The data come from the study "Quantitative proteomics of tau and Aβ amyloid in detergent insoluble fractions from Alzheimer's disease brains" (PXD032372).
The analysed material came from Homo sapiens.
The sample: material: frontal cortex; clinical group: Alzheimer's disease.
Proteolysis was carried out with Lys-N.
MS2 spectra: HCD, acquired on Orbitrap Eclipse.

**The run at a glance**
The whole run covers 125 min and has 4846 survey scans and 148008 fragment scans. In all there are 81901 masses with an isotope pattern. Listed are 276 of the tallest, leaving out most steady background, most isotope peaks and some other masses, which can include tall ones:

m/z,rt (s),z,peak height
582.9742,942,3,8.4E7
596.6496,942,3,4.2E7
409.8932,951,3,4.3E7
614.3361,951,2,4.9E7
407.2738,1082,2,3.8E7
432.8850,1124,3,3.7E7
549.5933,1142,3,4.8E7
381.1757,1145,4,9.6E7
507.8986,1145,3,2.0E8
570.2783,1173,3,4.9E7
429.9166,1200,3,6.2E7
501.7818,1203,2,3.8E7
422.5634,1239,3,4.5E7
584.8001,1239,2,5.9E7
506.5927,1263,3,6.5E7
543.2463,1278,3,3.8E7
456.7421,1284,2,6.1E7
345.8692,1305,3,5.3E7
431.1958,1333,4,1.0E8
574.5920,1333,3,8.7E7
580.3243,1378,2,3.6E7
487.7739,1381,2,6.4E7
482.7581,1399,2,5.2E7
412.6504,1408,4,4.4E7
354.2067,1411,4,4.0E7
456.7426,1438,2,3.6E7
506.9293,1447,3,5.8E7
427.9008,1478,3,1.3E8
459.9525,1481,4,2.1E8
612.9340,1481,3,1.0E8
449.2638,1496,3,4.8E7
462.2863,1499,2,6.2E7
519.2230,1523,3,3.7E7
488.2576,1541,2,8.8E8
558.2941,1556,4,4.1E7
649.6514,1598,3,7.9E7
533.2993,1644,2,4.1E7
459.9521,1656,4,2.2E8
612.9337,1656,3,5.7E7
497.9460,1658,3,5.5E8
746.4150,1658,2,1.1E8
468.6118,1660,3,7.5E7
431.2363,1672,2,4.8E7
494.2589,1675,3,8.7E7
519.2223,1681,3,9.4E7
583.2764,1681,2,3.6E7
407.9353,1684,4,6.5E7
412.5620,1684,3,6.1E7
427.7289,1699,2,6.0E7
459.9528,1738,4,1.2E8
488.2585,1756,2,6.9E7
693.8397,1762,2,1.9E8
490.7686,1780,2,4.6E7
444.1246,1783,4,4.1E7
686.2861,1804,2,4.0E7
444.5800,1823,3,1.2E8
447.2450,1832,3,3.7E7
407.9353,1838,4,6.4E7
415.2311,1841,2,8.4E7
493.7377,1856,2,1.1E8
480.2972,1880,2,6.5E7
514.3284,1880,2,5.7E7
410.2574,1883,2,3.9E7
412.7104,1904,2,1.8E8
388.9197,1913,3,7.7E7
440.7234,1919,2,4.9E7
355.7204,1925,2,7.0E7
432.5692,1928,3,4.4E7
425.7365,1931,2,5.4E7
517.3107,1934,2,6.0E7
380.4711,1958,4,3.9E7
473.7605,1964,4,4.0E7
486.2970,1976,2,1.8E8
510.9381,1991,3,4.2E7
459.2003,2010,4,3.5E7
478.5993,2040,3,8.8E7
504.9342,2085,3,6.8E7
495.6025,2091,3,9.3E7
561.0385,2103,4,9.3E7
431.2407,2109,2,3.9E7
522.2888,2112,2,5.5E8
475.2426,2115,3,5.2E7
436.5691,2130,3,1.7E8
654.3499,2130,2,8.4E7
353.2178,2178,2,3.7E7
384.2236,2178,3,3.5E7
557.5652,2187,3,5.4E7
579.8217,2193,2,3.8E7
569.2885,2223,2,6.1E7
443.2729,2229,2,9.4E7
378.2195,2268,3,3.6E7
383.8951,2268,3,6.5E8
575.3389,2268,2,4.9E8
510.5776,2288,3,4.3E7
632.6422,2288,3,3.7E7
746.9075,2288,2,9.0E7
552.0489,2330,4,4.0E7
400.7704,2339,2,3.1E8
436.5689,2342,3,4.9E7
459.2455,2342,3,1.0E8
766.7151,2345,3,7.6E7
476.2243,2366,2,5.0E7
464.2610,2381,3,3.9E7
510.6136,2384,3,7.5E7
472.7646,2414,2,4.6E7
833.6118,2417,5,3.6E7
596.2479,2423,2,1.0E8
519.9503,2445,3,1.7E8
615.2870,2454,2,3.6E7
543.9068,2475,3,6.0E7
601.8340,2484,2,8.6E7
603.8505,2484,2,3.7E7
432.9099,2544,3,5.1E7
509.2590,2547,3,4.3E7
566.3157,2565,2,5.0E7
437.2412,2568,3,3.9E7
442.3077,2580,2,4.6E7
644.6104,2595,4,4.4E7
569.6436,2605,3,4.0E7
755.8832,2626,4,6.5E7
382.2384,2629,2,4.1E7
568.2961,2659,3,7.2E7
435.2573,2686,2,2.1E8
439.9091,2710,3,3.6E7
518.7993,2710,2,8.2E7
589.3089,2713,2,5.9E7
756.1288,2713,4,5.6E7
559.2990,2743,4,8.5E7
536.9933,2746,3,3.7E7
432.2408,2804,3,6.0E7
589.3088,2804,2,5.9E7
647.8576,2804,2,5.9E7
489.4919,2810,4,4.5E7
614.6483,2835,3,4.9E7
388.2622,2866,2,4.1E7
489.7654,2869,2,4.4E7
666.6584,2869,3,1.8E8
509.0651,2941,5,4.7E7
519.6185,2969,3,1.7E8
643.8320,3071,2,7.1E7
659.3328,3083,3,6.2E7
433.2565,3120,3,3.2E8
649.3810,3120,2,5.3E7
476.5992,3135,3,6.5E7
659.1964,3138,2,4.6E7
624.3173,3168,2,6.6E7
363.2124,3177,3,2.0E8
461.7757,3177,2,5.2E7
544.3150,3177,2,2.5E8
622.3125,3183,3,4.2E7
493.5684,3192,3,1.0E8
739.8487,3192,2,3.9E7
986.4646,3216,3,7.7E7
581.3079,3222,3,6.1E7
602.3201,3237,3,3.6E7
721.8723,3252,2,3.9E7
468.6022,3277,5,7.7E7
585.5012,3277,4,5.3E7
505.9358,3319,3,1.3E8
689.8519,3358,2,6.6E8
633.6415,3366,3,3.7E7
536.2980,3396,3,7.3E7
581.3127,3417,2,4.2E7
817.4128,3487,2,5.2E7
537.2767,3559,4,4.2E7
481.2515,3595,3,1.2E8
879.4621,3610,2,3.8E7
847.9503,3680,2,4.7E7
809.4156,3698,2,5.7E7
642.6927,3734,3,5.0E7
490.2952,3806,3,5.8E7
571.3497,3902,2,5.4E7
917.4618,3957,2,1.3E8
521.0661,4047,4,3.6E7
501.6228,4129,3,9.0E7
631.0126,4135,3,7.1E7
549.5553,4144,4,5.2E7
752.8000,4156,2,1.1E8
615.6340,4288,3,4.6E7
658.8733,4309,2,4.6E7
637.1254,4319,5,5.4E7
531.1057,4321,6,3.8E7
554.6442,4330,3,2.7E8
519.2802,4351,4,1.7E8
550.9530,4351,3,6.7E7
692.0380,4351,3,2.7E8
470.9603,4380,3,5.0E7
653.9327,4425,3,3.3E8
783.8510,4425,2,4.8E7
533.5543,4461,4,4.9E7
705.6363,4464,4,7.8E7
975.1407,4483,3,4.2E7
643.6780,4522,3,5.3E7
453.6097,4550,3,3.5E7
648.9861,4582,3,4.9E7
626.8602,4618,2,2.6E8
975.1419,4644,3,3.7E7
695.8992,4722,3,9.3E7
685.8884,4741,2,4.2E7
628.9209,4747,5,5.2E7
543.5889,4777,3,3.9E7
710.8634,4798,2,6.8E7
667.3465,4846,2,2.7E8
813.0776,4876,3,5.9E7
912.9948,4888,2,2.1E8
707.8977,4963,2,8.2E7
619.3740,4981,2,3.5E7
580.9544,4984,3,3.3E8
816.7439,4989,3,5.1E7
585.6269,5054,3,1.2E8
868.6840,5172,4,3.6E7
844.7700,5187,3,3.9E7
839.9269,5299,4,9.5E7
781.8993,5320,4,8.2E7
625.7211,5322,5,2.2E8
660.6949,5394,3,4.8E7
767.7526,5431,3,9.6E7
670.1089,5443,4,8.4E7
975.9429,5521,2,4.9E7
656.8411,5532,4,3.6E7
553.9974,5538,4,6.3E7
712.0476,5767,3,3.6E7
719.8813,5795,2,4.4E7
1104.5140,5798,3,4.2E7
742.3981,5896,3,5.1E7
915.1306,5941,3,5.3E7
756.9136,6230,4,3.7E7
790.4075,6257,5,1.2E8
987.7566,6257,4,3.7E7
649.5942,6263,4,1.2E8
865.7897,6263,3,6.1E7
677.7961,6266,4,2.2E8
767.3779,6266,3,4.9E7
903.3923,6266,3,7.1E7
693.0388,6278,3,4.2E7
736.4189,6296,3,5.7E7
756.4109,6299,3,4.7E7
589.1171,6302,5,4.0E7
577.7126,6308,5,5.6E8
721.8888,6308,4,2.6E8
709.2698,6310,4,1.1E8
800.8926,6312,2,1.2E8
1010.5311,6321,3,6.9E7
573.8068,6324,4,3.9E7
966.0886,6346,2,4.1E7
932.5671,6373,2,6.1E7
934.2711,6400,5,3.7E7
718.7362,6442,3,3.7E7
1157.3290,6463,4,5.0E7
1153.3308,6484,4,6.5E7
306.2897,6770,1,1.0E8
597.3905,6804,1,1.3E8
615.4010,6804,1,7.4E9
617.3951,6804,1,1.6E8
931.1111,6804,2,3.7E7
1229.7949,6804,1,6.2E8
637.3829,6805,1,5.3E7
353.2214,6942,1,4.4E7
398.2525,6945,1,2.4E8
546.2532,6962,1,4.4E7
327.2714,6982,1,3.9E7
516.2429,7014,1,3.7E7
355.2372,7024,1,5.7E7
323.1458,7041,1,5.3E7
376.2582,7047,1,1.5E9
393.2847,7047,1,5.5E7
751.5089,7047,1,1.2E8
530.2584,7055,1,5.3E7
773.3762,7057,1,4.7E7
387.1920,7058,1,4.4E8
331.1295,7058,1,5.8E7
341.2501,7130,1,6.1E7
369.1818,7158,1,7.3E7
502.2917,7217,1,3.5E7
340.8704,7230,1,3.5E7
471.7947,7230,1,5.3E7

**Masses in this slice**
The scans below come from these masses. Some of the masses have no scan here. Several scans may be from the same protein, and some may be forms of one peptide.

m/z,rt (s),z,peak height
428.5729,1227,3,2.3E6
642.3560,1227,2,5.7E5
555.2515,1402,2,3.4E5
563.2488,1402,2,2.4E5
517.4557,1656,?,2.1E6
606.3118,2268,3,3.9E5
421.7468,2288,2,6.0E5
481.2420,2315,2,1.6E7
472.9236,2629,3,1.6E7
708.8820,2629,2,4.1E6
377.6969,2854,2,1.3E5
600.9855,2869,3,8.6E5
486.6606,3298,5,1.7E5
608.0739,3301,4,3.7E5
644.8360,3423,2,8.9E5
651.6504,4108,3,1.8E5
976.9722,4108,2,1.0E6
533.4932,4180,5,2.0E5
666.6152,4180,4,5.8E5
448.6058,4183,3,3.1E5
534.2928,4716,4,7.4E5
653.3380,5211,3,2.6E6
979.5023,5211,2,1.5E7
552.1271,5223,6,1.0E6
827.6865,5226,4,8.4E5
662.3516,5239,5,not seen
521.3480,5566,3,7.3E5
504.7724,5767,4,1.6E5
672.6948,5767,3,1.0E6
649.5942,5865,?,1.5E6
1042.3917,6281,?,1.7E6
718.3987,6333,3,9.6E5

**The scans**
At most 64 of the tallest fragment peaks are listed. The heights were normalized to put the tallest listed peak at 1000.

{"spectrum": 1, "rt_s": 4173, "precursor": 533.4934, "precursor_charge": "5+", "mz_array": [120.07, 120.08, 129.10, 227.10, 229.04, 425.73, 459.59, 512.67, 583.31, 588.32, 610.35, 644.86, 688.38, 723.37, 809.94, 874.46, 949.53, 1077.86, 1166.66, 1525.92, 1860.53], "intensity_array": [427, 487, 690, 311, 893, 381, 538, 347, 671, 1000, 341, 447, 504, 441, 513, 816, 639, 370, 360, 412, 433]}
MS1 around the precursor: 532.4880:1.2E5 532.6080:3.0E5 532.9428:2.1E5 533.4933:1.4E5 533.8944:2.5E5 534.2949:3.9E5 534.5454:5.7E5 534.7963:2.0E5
Match: KGHRIEEVPELPLVVEDKVEGYK [0.60]
Peak labels: 129.10 = y1-H2O | 425.73 = b7++ | 583.31 = y10++ | 588.32 = b10++ | 644.86 = b11++ | 688.38 = y12++ | 949.53 = b8

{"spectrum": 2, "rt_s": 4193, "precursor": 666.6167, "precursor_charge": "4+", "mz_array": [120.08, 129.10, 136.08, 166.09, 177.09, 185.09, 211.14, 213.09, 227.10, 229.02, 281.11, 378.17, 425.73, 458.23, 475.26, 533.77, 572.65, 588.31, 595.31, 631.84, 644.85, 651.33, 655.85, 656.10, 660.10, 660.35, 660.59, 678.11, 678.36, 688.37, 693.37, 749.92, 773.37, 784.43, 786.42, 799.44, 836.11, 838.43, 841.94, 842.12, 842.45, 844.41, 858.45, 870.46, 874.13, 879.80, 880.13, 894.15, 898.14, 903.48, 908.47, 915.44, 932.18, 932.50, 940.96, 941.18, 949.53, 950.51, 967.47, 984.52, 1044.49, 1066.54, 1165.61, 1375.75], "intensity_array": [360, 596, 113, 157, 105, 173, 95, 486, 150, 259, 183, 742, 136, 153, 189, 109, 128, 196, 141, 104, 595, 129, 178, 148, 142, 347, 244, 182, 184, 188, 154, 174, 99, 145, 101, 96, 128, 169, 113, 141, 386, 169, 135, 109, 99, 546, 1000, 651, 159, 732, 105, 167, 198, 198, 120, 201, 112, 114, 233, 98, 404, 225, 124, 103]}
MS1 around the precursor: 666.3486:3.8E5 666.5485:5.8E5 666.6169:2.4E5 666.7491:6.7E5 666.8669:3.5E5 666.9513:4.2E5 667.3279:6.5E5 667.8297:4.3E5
Match: KGHRIEEVPELPLVVEDKVEGYK [0.90]
Peak labels: 129.10 = y1-H2O | 136.08 = imm(Y) | 425.73 = b7++ | 475.26 = b8++ | 533.77 = y9++ | 588.31 = b10++ | 595.31 = y5 | 644.85 = b11++ | 688.37 = y12++ | 693.37 = b12++ | 749.92 = b13++ | 838.43 = y7 | 932.50 = b8-NH3 | 949.53 = b8 | 967.47 = y8 | 1066.54 = y9 | 1165.61 = y10 | 1375.75 = y12

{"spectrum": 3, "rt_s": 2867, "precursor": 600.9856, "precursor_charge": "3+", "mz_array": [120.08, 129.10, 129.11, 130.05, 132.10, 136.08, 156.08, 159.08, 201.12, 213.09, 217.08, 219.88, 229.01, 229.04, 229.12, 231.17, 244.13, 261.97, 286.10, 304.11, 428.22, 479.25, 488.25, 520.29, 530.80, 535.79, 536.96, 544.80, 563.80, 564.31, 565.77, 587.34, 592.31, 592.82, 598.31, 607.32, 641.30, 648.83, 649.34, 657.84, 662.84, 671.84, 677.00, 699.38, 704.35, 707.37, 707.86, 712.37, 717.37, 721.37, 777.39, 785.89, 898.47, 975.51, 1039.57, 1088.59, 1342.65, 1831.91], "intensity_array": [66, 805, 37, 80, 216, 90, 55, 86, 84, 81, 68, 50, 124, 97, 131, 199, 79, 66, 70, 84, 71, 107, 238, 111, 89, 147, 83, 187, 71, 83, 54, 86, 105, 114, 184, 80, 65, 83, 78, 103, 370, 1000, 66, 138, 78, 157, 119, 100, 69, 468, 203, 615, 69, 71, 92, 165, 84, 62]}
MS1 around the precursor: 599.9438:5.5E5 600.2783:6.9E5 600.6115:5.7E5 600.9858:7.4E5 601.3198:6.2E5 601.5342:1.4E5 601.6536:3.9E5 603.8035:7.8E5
Match: KRQAQSPSGVSSEVEVL [0.99]
Peak labels: 129.11 = imm(R) | 132.10 = y1 | 201.12 = internal EV-CO | 217.08 = internal SE | 229.12 = internal EV | 231.17 = y2 | 244.13 = internal SGV | 286.10 = internal SSE-H2O | 304.11 = internal SSE | 520.29 = b10++ | 563.80 = b11++ | 598.31 = b12-H2O++ | 607.32 = b12++ | 662.84 = b13-H2O++ | 671.84 = b13++ | 699.38 = b6 | 712.37 = b14-H2O++ | 721.37 = b14++ | 777.39 = b15-NH3++ | 785.89 = b15++ | 1039.57 = b10 | 1342.65 = b13

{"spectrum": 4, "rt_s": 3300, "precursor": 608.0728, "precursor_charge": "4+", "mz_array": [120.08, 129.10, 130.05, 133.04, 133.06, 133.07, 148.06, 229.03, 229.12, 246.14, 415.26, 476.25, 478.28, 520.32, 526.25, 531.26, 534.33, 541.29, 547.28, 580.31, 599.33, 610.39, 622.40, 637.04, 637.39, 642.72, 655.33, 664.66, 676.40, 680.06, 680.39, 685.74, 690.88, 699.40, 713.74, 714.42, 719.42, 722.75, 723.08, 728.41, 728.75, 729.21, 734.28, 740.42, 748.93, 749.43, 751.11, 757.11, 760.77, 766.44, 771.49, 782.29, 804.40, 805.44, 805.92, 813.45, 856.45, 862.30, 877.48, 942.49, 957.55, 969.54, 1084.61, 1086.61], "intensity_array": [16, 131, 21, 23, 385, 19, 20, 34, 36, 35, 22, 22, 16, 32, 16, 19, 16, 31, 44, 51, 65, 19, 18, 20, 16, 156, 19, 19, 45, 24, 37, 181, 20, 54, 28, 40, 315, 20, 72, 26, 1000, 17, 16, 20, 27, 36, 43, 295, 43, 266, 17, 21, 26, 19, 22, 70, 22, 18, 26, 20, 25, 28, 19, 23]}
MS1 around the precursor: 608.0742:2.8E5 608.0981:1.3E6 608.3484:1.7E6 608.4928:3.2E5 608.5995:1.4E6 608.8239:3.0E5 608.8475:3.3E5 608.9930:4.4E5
Match: KERLAALSSRVGEVEQEAETAR [0.90]
Peak labels: 476.25 = y4 | 547.28 = y5 | 690.88 = b13-NH3++ | 699.40 = b13++ | 740.42 = b14-NH3++ | 748.93 = b14++ | 813.45 = b15++ | 877.48 = b16++

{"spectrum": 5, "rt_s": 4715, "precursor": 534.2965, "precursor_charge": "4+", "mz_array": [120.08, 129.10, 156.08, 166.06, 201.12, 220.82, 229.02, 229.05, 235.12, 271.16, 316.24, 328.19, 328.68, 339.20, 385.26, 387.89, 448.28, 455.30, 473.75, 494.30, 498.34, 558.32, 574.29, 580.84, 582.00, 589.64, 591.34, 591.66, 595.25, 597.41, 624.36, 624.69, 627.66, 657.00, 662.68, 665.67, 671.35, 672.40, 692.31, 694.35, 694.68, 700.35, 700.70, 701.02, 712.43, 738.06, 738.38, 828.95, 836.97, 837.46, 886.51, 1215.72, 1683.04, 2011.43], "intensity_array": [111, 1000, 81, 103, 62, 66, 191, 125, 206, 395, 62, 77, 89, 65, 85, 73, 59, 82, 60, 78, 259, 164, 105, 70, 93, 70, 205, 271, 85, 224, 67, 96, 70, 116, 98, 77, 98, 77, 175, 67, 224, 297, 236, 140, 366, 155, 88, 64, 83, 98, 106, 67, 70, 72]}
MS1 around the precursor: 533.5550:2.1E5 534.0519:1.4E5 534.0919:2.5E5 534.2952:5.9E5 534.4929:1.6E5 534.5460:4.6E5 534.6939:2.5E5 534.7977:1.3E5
Match: PHIDNDVKLDFKDVLLRP [0.99]
Peak labels: 120.08 = imm(F) | 235.12 = b2 | 328.19 = internal DVL | 385.26 = y3 | 494.30 = y8++ | 498.34 = y4 | 574.29 = b10++ | 597.41 = y5 | 672.40 = y11++ | 692.31 = b6 | 712.43 = y6 | 1215.72 = y10

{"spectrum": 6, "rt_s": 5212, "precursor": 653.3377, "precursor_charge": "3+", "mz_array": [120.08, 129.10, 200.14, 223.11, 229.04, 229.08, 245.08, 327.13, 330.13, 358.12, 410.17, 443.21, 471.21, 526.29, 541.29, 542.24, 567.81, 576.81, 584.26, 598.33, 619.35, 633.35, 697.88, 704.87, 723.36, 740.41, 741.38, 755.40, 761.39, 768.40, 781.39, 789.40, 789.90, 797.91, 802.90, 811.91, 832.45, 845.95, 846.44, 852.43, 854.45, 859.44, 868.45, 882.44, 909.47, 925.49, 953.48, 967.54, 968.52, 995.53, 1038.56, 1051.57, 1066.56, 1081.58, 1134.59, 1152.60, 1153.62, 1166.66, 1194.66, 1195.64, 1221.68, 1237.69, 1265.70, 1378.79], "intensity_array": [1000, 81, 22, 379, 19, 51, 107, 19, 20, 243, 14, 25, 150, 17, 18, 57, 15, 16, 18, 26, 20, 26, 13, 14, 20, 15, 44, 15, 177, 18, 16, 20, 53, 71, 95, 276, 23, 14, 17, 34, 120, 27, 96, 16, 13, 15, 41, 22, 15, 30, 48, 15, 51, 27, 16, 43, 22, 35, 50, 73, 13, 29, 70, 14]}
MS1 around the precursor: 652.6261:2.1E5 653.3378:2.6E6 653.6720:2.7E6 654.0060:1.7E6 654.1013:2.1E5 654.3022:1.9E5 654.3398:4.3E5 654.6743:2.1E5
Match: (+42.01)-ADEIAKAQVARPGGDTIFG [0.99]
Peak labels: 120.08 = imm(F) | 200.14 = internal AK | 223.11 = y2 | 229.08 = b2 | 245.08 = internal DE | 327.13 = internal PGGD | 330.13 = a3 | 358.12 = b3 | 443.21 = a4 | 471.21 = b4 | 542.24 = b5 | 598.33 = b11++ | 723.36 = b7-H2O | 741.38 = b7 | 761.39 = b15++ | 802.90 = b16-H2O++ | 811.91 = b16++ | 868.45 = b17++ | 1195.64 = b11

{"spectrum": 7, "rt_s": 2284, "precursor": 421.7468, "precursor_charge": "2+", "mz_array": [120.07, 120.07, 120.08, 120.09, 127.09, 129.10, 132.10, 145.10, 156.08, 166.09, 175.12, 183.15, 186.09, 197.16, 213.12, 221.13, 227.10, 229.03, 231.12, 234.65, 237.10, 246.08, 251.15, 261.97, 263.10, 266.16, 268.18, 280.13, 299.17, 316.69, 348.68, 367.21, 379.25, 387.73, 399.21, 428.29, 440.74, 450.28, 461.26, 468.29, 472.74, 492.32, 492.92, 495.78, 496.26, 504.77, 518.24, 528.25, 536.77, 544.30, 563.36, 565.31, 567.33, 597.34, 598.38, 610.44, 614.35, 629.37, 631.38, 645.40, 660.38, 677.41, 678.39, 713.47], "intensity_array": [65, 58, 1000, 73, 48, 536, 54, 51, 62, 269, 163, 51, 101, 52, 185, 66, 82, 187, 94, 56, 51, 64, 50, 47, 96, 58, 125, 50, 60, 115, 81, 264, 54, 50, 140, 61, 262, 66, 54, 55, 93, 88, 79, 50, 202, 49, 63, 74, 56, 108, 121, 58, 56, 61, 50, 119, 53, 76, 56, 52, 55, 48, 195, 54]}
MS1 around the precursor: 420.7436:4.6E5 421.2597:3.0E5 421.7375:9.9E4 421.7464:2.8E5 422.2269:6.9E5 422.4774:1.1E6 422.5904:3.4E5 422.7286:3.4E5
Match: KHILANF [0.85]
Peak labels: 120.08 = imm(F) | 166.09 = y1 | 263.10 = y2-NH3 | 266.16 = b2 | 280.13 = y2 | 299.17 = internal LAN | 379.25 = b3 | 492.32 = b4 | 563.36 = b5 | 660.38 = b6-NH3 | 677.41 = b6

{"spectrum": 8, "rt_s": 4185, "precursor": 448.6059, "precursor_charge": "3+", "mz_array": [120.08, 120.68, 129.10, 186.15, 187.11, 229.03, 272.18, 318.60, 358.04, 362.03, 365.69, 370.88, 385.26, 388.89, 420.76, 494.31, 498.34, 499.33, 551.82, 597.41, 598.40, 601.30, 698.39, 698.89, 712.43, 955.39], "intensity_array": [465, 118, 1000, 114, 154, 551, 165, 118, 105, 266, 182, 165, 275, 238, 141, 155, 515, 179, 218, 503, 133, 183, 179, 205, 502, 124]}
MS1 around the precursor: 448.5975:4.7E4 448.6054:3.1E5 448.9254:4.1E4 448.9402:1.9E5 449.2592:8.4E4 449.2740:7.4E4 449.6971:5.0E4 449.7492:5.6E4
Relative to scan 5, the neutral mass is about 790.36 Da lighter. The peaks in common include scan 5's y3, y4, y5, y6 and y8++.
Match: KLDFKDVLLRP [0.99]
Peak labels: 120.08 = imm(F) | 272.18 = y2 | 365.69 = b6-NH3++ | 385.26 = y3 | 420.76 = y7++ | 494.31 = y8++ | 498.34 = y4 | 551.82 = y9++ | 597.41 = y5 | 712.43 = y6

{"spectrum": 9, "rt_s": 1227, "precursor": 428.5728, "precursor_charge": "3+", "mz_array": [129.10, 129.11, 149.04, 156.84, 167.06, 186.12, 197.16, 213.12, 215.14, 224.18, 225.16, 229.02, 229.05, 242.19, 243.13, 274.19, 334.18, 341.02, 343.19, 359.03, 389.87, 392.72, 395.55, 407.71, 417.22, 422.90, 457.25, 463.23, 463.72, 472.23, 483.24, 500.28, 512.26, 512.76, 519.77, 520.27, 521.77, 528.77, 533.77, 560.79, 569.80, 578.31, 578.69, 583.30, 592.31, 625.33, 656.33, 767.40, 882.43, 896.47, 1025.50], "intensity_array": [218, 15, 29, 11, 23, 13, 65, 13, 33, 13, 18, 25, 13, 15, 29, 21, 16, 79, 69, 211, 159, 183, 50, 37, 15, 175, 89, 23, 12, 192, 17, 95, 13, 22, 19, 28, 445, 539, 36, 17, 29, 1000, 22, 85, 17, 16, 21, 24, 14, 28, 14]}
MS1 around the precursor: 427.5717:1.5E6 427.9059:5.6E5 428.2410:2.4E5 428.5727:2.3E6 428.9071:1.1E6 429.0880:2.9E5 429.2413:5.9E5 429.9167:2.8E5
Match: KLEEQRPERV [0.99]
Peak labels: 129.11 = imm(R) | 215.14 = internal LE-CO | 224.18 = b2-H2O | 225.16 = b2-NH3 | 242.19 = b2 | 243.13 = internal LE | 274.19 = y2 | 392.72 = b6++ | 422.90 = precursor-NH3+++ | 457.25 = y7++ | 483.24 = b4-NH3 | 512.76 = y8-H2O++ | 521.77 = y8++ | 569.80 = y9-NH3++ | 578.31 = y9++ | 767.40 = b6-NH3 | 1025.50 = y8-NH3

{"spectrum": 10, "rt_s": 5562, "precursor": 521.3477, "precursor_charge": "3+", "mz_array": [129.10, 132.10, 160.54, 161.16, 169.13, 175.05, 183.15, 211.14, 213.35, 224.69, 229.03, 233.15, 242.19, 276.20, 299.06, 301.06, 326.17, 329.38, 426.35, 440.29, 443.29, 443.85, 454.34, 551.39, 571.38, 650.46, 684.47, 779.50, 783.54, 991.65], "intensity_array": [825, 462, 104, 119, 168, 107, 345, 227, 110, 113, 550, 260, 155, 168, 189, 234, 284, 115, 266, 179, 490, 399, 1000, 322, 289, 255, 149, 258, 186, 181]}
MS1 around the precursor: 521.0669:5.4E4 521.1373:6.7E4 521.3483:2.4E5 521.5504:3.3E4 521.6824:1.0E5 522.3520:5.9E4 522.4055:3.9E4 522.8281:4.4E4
Match: KILVPVEVIKPITL [0.99]
Peak labels: 132.10 = y1 | 169.13 = b3-H2O++ | 183.15 = internal PI-CO | 211.14 = internal PI | 233.15 = y2 | 242.19 = b2 | 276.20 = b5++ | 326.17 = internal PVE | 440.29 = internal KPIT | 443.29 = y4 | 454.34 = b4 | 551.39 = b5 | 571.38 = y5 | 650.46 = b6 | 684.47 = y6 | 779.50 = b7 | 783.54 = y7 | 991.65 = b9

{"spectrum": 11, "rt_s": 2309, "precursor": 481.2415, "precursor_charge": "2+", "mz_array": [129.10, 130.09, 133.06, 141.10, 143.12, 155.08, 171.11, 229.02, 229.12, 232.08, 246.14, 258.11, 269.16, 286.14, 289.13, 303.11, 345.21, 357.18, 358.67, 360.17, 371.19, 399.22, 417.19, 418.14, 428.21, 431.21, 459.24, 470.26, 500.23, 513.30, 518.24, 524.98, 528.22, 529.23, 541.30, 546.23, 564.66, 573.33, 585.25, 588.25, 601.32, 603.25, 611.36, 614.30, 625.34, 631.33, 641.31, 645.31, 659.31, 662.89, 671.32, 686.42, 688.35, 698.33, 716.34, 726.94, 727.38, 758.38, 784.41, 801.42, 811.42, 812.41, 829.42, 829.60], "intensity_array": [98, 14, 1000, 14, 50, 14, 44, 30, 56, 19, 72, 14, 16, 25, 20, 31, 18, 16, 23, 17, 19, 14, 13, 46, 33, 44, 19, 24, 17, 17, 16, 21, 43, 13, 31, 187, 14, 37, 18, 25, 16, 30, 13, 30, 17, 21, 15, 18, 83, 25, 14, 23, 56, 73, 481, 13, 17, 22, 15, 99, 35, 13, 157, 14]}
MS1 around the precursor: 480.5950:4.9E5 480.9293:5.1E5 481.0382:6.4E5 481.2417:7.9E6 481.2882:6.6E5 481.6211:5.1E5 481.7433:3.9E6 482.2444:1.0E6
Match: KC(+57.02)AADLGLN [0.99]
Peak labels: 133.06 = y1 | 143.12 = internal LG-CO | 171.11 = internal LG | 229.12 = y2-NH3 | 232.08 = internal C(+57.02)A | 246.14 = y2 | 258.11 = internal AAD | 286.14 = y3-NH3 | 289.13 = b2 | 303.11 = internal C(+57.02)AA | 358.67 = b7++ | 360.17 = b3 | 371.19 = internal AADL | 399.22 = y4-NH3 | 418.14 = internal C(+57.02)AAD | 431.21 = b4 | 528.22 = b5-H2O | 546.23 = b5 | 631.33 = a6 | 659.31 = b6 | 698.33 = b7-H2O | 716.34 = b7 | 801.42 = a8 | 811.42 = b8-H2O | 829.42 = b8

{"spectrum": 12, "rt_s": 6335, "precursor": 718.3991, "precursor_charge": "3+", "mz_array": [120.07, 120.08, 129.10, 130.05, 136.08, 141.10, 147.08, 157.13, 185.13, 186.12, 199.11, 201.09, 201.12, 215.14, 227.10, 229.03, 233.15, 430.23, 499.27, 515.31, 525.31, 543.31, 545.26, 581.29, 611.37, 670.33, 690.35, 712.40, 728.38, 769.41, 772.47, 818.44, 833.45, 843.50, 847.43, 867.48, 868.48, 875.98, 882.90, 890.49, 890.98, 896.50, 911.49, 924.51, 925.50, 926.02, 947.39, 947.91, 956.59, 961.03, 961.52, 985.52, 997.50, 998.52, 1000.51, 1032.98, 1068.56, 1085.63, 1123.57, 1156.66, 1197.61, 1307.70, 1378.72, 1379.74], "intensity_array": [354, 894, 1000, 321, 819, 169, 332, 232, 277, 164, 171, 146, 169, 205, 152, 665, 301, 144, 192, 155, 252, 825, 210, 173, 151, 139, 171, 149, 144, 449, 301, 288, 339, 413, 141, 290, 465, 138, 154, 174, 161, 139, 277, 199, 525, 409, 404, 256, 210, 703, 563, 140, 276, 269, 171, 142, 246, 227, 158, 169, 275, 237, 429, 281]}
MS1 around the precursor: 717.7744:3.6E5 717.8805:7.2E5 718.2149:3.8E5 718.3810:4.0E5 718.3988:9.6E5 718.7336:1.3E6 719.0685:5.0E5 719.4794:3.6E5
Match: KAETLPEVEAELAQRIAALT [0.99]
Peak labels: 120.07 = y1 | 215.14 = y2-H2O | 233.15 = y2 | 430.23 = b4 | 499.27 = b9++ | 525.31 = b5-H2O | 543.31 = b5 | 712.40 = precursor-H2O+++ | 769.41 = b7 | 772.47 = y7 | 833.45 = b15++ | 843.50 = y8 | 868.48 = b8 | 925.50 = b17++ | 956.59 = y9 | 961.03 = b18++ | 1068.56 = b10 | 1085.63 = y10 | 1156.66 = y11 | 1197.61 = b11

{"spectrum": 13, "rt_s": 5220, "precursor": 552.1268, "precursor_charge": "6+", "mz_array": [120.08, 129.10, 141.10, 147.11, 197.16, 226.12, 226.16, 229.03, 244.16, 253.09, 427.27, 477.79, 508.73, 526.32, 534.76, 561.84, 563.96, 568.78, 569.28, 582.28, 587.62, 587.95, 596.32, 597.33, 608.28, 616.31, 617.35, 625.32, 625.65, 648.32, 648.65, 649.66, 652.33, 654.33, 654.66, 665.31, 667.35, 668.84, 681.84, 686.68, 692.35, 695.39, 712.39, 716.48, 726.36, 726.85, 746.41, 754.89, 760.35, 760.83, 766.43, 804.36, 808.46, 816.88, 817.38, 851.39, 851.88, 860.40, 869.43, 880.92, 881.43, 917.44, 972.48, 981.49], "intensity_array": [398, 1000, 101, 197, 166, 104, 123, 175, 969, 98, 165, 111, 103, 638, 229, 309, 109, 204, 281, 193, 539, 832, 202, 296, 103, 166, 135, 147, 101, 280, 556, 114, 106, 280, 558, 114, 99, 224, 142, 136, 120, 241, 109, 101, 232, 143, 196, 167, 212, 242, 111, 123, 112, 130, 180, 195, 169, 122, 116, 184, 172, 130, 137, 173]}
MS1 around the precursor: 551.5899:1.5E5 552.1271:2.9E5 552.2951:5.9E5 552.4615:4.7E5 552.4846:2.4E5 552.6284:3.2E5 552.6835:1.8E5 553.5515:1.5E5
Match: KIIFEDDRC(+57.02)LAFHDISPQAPTHFLVIPK [0.90]
Peak labels: 120.08 = imm(F) | 129.10 = y1-H2O | 147.11 = y1 | 226.16 = y2-H2O | 244.16 = y2 | 427.27 = y7++ | 477.79 = y8++ | 526.32 = y9++ | 561.84 = y10++ | 587.62 = b14+++ | 587.95 = b14+++ isotope | 596.32 = internal PTHFL | 617.35 = y11-NH3++ | 625.32 = b15+++ | 654.33 = b16+++ | 654.66 = b16+++ isotope | 686.68 = b17+++ | 695.39 = internal PTHFLV | 716.48 = y6 | 746.41 = b6 | 754.89 = b12++ | 880.92 = b14++ | 972.48 = b16-NH3++

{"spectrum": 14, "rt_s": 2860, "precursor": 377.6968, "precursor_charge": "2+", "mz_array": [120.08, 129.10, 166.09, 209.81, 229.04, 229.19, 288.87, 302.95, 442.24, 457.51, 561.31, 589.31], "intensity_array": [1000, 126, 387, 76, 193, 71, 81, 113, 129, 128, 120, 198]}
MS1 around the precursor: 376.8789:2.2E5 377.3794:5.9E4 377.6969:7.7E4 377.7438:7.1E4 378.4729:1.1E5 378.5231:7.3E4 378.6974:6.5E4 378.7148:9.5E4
Match: KGGAAGFF [0.90]
Peak labels: 120.08 = imm(F) | 166.09 = y1 | 442.24 = b6 | 561.31 = a7 | 589.31 = b7

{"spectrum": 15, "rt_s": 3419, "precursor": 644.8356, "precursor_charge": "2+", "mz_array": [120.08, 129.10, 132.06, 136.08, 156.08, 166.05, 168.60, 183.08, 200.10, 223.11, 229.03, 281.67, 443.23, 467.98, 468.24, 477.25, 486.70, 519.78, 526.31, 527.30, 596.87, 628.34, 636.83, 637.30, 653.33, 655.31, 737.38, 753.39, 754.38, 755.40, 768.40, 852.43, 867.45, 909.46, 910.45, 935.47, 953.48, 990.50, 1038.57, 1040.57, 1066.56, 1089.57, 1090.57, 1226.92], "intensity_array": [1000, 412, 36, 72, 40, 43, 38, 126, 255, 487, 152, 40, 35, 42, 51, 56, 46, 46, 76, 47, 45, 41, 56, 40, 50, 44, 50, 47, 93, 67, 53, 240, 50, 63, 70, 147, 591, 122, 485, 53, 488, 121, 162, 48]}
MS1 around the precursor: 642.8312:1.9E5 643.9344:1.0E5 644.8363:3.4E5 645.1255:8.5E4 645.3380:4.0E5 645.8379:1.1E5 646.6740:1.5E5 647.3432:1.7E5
Compared with scan 6, this peptide measures about 669.33 Da lighter. Recurring here: scan 6's y2. Shifted by that mass, divided by the ion's charge: that scan's b11 to 526.31 (b5 here), b16++ to 477.25 (b10++ here).
Match: AQVARPGGDTIFG [0.99]
Peak labels: 120.08 = imm(F) | 183.08 = b2-NH3 | 200.10 = b2 | 223.11 = y2 | 468.24 = b10-H2O++ | 477.25 = b10++ | 526.31 = b5 | 852.43 = b9 | 935.47 = b10-H2O | 953.48 = b10 | 990.50 = y10 | 1038.57 = a11 | 1066.56 = b11 | 1089.57 = y11 | 1090.57 = y11 isotope

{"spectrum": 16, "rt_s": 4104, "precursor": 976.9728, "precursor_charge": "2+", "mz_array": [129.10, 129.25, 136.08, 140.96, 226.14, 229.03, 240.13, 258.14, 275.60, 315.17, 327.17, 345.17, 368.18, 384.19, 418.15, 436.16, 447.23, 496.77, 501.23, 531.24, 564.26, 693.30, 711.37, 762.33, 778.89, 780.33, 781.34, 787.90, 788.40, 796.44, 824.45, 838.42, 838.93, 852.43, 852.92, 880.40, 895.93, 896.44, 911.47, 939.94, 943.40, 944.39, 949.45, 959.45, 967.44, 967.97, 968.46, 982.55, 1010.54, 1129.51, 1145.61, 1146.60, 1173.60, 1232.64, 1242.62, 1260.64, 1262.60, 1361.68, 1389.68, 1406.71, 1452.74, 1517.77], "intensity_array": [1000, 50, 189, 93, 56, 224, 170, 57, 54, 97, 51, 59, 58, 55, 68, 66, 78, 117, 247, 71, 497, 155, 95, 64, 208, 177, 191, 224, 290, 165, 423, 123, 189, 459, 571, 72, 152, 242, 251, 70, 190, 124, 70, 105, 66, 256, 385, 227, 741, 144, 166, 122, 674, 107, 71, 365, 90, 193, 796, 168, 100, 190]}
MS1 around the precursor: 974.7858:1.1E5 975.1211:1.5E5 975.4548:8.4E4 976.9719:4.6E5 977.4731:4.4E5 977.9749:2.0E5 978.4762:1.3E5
Match: (+42.01)-AC(+57.02)ARPLISVYSEKGESSG [0.99]
Peak labels: 136.08 = imm(Y) | 240.13 = internal EK-H2O | 258.14 = internal EK | 315.17 = internal EKG | 345.17 = internal SEK | 418.15 = y5-H2O | 436.16 = y5 | 496.77 = b9-H2O++ | 501.23 = b4 | 564.26 = y6 | 693.30 = y7 | 711.37 = b6 | 762.33 = y8-H2O | 778.89 = b14-H2O++ | 780.33 = y8 | 787.90 = b14++ | 788.40 = b14++ isotope | 824.45 = b7 | 852.43 = b15++ | 852.92 = b15++ isotope | 895.93 = b16++ | 896.44 = b16++ isotope | 911.47 = b8 | 943.40 = y9 | 967.97 = precursor-H2O++ | 968.46 = precursor-NH3++ | 982.55 = a9 | 1010.54 = b9 | 1129.51 = y11 | 1145.61 = a10 | 1173.60 = b10 | 1232.64 = a11 | 1242.62 = b11-H2O | 1260.64 = b11 | 1361.68 = a12 | 1389.68 = b12 | 1452.74 = y14 | 1517.77 = b13

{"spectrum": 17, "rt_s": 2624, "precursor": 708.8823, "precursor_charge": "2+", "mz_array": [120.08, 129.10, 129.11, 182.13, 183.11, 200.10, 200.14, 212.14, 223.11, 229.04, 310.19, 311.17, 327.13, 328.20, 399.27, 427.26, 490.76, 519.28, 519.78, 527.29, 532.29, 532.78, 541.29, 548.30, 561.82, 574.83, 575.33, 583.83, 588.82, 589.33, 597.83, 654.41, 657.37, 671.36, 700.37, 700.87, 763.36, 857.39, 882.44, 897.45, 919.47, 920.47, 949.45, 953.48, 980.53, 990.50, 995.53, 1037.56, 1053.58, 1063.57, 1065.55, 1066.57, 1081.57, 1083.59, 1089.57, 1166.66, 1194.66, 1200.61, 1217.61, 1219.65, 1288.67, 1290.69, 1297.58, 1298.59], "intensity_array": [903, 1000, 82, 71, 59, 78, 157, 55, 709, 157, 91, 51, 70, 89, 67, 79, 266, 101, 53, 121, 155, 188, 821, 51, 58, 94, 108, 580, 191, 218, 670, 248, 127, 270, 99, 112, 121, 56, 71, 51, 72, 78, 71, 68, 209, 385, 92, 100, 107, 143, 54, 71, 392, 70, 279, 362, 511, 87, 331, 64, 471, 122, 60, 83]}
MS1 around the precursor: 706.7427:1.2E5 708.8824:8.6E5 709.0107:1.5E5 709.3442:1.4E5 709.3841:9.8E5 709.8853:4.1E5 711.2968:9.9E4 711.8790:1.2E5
Compared with scan 15, this peptide measures about 128.09 Da heavier. The peaks in common include scan 15's y2, y10 and y11. Shifted by that mass, divided by the ion's charge: scan 15's b2 to 328.20 (b3 here), b5 to 654.41 (b6 here), b9 to 980.53 (b10 here), b10 to 1081.57 (b11 here), b10++ to 541.29 (b11++ here).
Match: KAQVARPGGDTIFG [0.99]
Peak labels: 120.08 = imm(F) | 129.11 = imm(R) | 182.13 = b2-H2O | 183.11 = b2-NH3 | 200.10 = internal AQ | 200.14 = b2 | 223.11 = y2 | 310.19 = b3-H2O | 311.17 = b3-NH3 | 327.13 = internal PGGD | 328.20 = b3 | 399.27 = a4 | 427.26 = b4 | 490.76 = b10++ | 532.29 = b11-H2O++ | 532.78 = b11-NH3++ | 541.29 = b11++ | 588.82 = b12-H2O++ | 589.33 = b12-NH3++ | 597.83 = b12++ | 654.41 = b6 | 671.36 = b13++ | 700.37 = precursor-NH3++ | 700.87 = precursor-NH3++ isotope | 763.36 = y8 | 919.47 = y9 | 920.47 = y9 isotope | 980.53 = b10 | 990.50 = y10 | 1053.58 = a11 | 1063.57 = b11-H2O | 1081.57 = b11 | 1089.57 = y11 | 1166.66 = a12 | 1194.66 = b12 | 1200.61 = y12-NH3 | 1217.61 = y12 | 1288.67 = y13

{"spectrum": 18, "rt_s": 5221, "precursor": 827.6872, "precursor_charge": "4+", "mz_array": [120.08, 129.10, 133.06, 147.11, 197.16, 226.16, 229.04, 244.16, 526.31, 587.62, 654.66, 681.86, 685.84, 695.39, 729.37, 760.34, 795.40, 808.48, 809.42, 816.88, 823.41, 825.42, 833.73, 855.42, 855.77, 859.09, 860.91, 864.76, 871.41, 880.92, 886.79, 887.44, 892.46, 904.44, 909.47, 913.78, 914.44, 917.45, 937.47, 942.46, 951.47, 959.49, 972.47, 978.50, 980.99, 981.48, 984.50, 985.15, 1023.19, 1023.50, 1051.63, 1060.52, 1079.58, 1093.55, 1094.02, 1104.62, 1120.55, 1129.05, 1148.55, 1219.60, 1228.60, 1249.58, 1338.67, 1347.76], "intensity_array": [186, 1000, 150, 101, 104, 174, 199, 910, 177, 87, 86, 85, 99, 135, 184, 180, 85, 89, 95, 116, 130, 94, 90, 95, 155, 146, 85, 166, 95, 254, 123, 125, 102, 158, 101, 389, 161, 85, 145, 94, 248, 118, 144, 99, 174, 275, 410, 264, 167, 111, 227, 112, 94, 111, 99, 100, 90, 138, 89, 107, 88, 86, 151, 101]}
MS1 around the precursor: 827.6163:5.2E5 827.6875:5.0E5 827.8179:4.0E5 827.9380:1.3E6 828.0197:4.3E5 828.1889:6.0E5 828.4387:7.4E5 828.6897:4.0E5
The same neutral mass as scan 13, in a different charge state and at about the same time. Shared peaks include that scan's b14++, b14+++, y1, y2 and y9++.
Match: KIIFEDDRC(+57.02)LAFHDISPQAPTHFLVIPK [0.90]
Peak labels: 120.08 = imm(F) | 129.10 = y1-H2O | 147.11 = y1 | 226.16 = y2-H2O | 244.16 = y2 | 526.31 = y9++ | 587.62 = b14+++ | 695.39 = internal PTHFLV | 729.37 = b18+++ | 823.41 = b13++ | 864.76 = b22+++ | 880.92 = b14++ | 913.78 = b23+++ | 937.47 = b15++ | 951.47 = b24+++ | 972.47 = b16-NH3++ | 980.99 = b16++ | 984.50 = b25+++ | 985.15 = y25+++ | 1051.63 = y9 | 1093.55 = b18++ | 1120.55 = b19-NH3++ | 1129.05 = b19++ | 1219.60 = b21-NH3++ | 1347.76 = y12

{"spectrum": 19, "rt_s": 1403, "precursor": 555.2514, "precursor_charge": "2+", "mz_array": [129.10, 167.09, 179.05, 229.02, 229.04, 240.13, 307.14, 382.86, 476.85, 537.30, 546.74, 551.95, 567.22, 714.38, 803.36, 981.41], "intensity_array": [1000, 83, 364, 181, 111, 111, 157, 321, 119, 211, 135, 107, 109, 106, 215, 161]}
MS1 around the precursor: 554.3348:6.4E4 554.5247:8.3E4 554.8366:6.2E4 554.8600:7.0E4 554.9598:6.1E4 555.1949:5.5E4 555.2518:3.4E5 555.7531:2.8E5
Match: KDGLEMEKC(+57.02) [0.99]
Peak labels: 179.05 = y1 | 307.14 = y2 | 546.74 = precursor-NH3++ | 567.22 = y4 | 803.36 = b7 | 981.41 = y8

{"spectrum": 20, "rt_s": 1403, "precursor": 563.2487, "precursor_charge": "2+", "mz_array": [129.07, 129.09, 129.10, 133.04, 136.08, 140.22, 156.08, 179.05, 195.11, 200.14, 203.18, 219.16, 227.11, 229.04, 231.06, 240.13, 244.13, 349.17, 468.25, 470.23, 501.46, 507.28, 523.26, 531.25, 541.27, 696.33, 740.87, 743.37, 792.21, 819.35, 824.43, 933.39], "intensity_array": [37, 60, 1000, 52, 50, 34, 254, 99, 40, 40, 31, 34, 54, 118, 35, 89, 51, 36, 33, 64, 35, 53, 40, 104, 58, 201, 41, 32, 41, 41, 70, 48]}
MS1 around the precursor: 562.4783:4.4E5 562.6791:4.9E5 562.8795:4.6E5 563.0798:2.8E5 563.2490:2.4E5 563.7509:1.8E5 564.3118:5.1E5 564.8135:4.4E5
Match: KDGLEM(+15.99)EKC(+57.02) [0.90]
Peak labels: 133.04 = imm(C(cam)) | 179.05 = y1 | 244.13 = b2 | 531.25 = precursor-CH4SO++ | 819.35 = b7 | 933.39 = y8-CH4SO

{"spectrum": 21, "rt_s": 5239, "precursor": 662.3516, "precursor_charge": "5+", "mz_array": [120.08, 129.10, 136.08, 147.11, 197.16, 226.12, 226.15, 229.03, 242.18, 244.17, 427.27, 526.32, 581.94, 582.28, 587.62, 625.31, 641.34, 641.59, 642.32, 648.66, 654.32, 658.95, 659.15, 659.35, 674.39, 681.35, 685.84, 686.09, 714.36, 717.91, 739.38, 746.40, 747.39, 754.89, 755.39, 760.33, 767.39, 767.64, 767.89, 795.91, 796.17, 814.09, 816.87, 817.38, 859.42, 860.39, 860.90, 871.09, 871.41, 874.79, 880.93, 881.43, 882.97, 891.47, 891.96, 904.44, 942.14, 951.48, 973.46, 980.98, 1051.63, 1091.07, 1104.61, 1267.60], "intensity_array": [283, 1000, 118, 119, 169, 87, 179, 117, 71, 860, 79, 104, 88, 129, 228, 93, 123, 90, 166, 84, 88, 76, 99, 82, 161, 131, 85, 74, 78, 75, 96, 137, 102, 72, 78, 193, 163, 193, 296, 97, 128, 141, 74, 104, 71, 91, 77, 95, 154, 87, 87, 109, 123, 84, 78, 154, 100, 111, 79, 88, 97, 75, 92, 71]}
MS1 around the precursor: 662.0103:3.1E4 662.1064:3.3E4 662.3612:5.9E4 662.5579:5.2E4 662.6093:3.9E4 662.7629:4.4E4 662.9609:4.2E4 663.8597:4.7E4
The same neutral mass as scan 18, at another charge and at about the same time. Recurring here: that scan's b14++, b14+++, b16++, b24+++, y1, y2, y9 and y9++.
Match: KIIFEDDRC(+57.02)LAFHDISPQAPTHFLVIPK [0.90]
Peak labels: 120.08 = imm(F) | 129.10 = y1-H2O | 147.11 = y1 | 226.15 = y2-H2O | 242.18 = b2 | 244.17 = y2 | 427.27 = y7++ | 526.32 = y9++ | 587.62 = b14+++ | 625.31 = b15+++ | 654.32 = b16+++ | 658.95 = precursor-NH3^5 | 659.15 = precursor-NH3^5 isotope | 674.39 = y12++ | 681.35 = b11++ | 717.91 = y13++ | 746.40 = b6 | 754.89 = b12++ | 755.39 = b12++ isotope | 880.93 = b14++ | 881.43 = b14++ isotope | 891.47 = y16-H2O++ | 951.48 = b24+++ | 980.98 = b16++ | 1051.63 = y9

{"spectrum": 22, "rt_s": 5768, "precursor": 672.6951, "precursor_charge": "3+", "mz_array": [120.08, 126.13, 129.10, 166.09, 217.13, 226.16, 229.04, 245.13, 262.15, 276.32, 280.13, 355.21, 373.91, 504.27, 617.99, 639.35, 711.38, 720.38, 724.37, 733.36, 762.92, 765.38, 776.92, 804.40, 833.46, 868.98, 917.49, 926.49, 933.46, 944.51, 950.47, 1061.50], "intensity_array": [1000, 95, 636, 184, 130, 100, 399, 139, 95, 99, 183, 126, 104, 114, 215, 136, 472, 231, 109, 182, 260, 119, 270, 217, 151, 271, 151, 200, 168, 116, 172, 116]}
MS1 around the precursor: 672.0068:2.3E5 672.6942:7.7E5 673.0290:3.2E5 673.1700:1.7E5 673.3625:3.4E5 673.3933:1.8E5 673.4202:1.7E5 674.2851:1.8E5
Match: KPFMTGAAEQIKHILANF [0.99]
Peak labels: 120.08 = imm(F) | 166.09 = y1 | 217.13 = internal PF-CO | 226.16 = b2 | 245.13 = internal PF | 280.13 = y2 | 355.21 = b3-H2O | 504.27 = b4 | 711.38 = b13-H2O++ | 720.38 = b13++ | 733.36 = b7 | 776.92 = b14++ | 804.40 = b8 | 833.46 = b15++ | 868.98 = b16++ | 917.49 = b17-NH3++ | 933.46 = b9 | 944.51 = y17++ | 1061.50 = b10

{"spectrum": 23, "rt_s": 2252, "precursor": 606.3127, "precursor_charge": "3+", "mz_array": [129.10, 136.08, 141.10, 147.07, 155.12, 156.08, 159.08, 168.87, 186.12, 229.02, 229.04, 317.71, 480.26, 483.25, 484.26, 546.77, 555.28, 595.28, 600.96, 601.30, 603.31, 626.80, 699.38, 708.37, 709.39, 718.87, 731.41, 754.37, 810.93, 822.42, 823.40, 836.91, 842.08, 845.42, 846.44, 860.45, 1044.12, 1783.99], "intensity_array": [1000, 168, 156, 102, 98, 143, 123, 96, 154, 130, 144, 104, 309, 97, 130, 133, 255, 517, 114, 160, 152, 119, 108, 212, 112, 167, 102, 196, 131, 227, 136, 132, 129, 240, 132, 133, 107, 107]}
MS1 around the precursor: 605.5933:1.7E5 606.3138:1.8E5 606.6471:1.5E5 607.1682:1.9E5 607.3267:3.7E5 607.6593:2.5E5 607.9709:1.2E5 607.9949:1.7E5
Match: none found

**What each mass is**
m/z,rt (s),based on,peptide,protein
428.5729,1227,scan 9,KLEEQRPERV,TPT1 (or a close relative)
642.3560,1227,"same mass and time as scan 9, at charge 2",KLEEQRPERV,TPT1 (or a close relative)
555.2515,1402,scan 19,KDGLEMEKC(+57.02),TPT1
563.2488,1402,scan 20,KDGLEM(+15.99)EKC(+57.02),TPT1
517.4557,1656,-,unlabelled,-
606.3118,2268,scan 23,unlabelled,-
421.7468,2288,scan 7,KHILANF,TPT1 (or a close relative)
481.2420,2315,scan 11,KC(+57.02)AADLGLN,HINT1
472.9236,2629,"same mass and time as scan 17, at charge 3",KAQVARPGGDTIFG,HINT1
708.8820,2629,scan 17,KAQVARPGGDTIFG,HINT1
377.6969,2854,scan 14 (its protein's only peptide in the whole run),KGGAAGFF,VPS13A (rests on one peptide)
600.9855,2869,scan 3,KRQAQSPSGVSSEVEVL,PPFIA2 (or a close relative)
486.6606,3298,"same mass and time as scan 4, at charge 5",KERLAALSSRVGEVEQEAETAR,PPFIA2
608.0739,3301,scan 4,KERLAALSSRVGEVEQEAETAR,PPFIA2
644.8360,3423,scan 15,AQVARPGGDTIFG,HINT1
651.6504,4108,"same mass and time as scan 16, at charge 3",(+42.01)-AC(+57.02)ARPLISVYSEKGESSG,RPL4
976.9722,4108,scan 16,(+42.01)-AC(+57.02)ARPLISVYSEKGESSG,RPL4
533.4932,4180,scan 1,KGHRIEEVPELPLVVEDKVEGYK (uncertain),"RPL4, if the peptide is right"
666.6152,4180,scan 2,KGHRIEEVPELPLVVEDKVEGYK,RPL4
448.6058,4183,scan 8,KLDFKDVLLRP,GMPR2 (or a close relative)
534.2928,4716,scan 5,PHIDNDVKLDFKDVLLRP,GMPR2
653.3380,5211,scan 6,(+42.01)-ADEIAKAQVARPGGDTIFG,HINT1
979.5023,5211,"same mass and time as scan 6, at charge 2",(+42.01)-ADEIAKAQVARPGGDTIFG,HINT1
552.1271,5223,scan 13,KIIFEDDRC(+57.02)LAFHDISPQAPTHFLVIPK,HINT1
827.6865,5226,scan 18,KIIFEDDRC(+57.02)LAFHDISPQAPTHFLVIPK,HINT1
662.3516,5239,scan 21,KIIFEDDRC(+57.02)LAFHDISPQAPTHFLVIPK,HINT1
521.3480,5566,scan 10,KILVPVEVIKPITL,PLXNA4
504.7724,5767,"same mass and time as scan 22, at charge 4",KPFMTGAAEQIKHILANF,TPT1 (or a close relative)
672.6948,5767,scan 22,KPFMTGAAEQIKHILANF,TPT1 (or a close relative)
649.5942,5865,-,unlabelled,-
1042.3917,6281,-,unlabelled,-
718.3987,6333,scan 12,KAETLPEVEAELAQRIAALT,PPFIA2 (or a close relative)

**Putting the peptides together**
- Scans 2 and 16: 2 peptides of Large ribosomal subunit protein uL4 (RPL4, P36578). These scans cover residues 2-19 and 140-162 of its 427 residues. Scan 1 may belong here too.
- Scans 3, 4 and 12: 3 peptides of Liprin-alpha-2 (PPFIA2, O75334). These scans cover residues 158-174, 288-309 and 402-421 of its 1257 residues. 2 of the peptides could also come from a close relative.
- Scans 5 and 8: 2 peptides of GMP reductase 2 (GMPR2, Q9P2T1). These scans cover residues 2-19 of its 348 residues. 1 of the peptides could also come from a close relative.
- Scans 6, 11, 13, 15, 17, 18 and 21: 5 peptides of Adenosine 5'-monophosphoramidase HINT1 (HINT1, P49773). These scans cover residues 2-20, 30-57 and 83-91 of its 126 residues.
- Scans 7, 9, 19, 20 and 22: 4 peptides of Translationally-controlled tumor protein (TPT1, P13693). These scans cover residues 102-129 and 164-172 of its 172 residues. 3 of the peptides could also come from a close relative.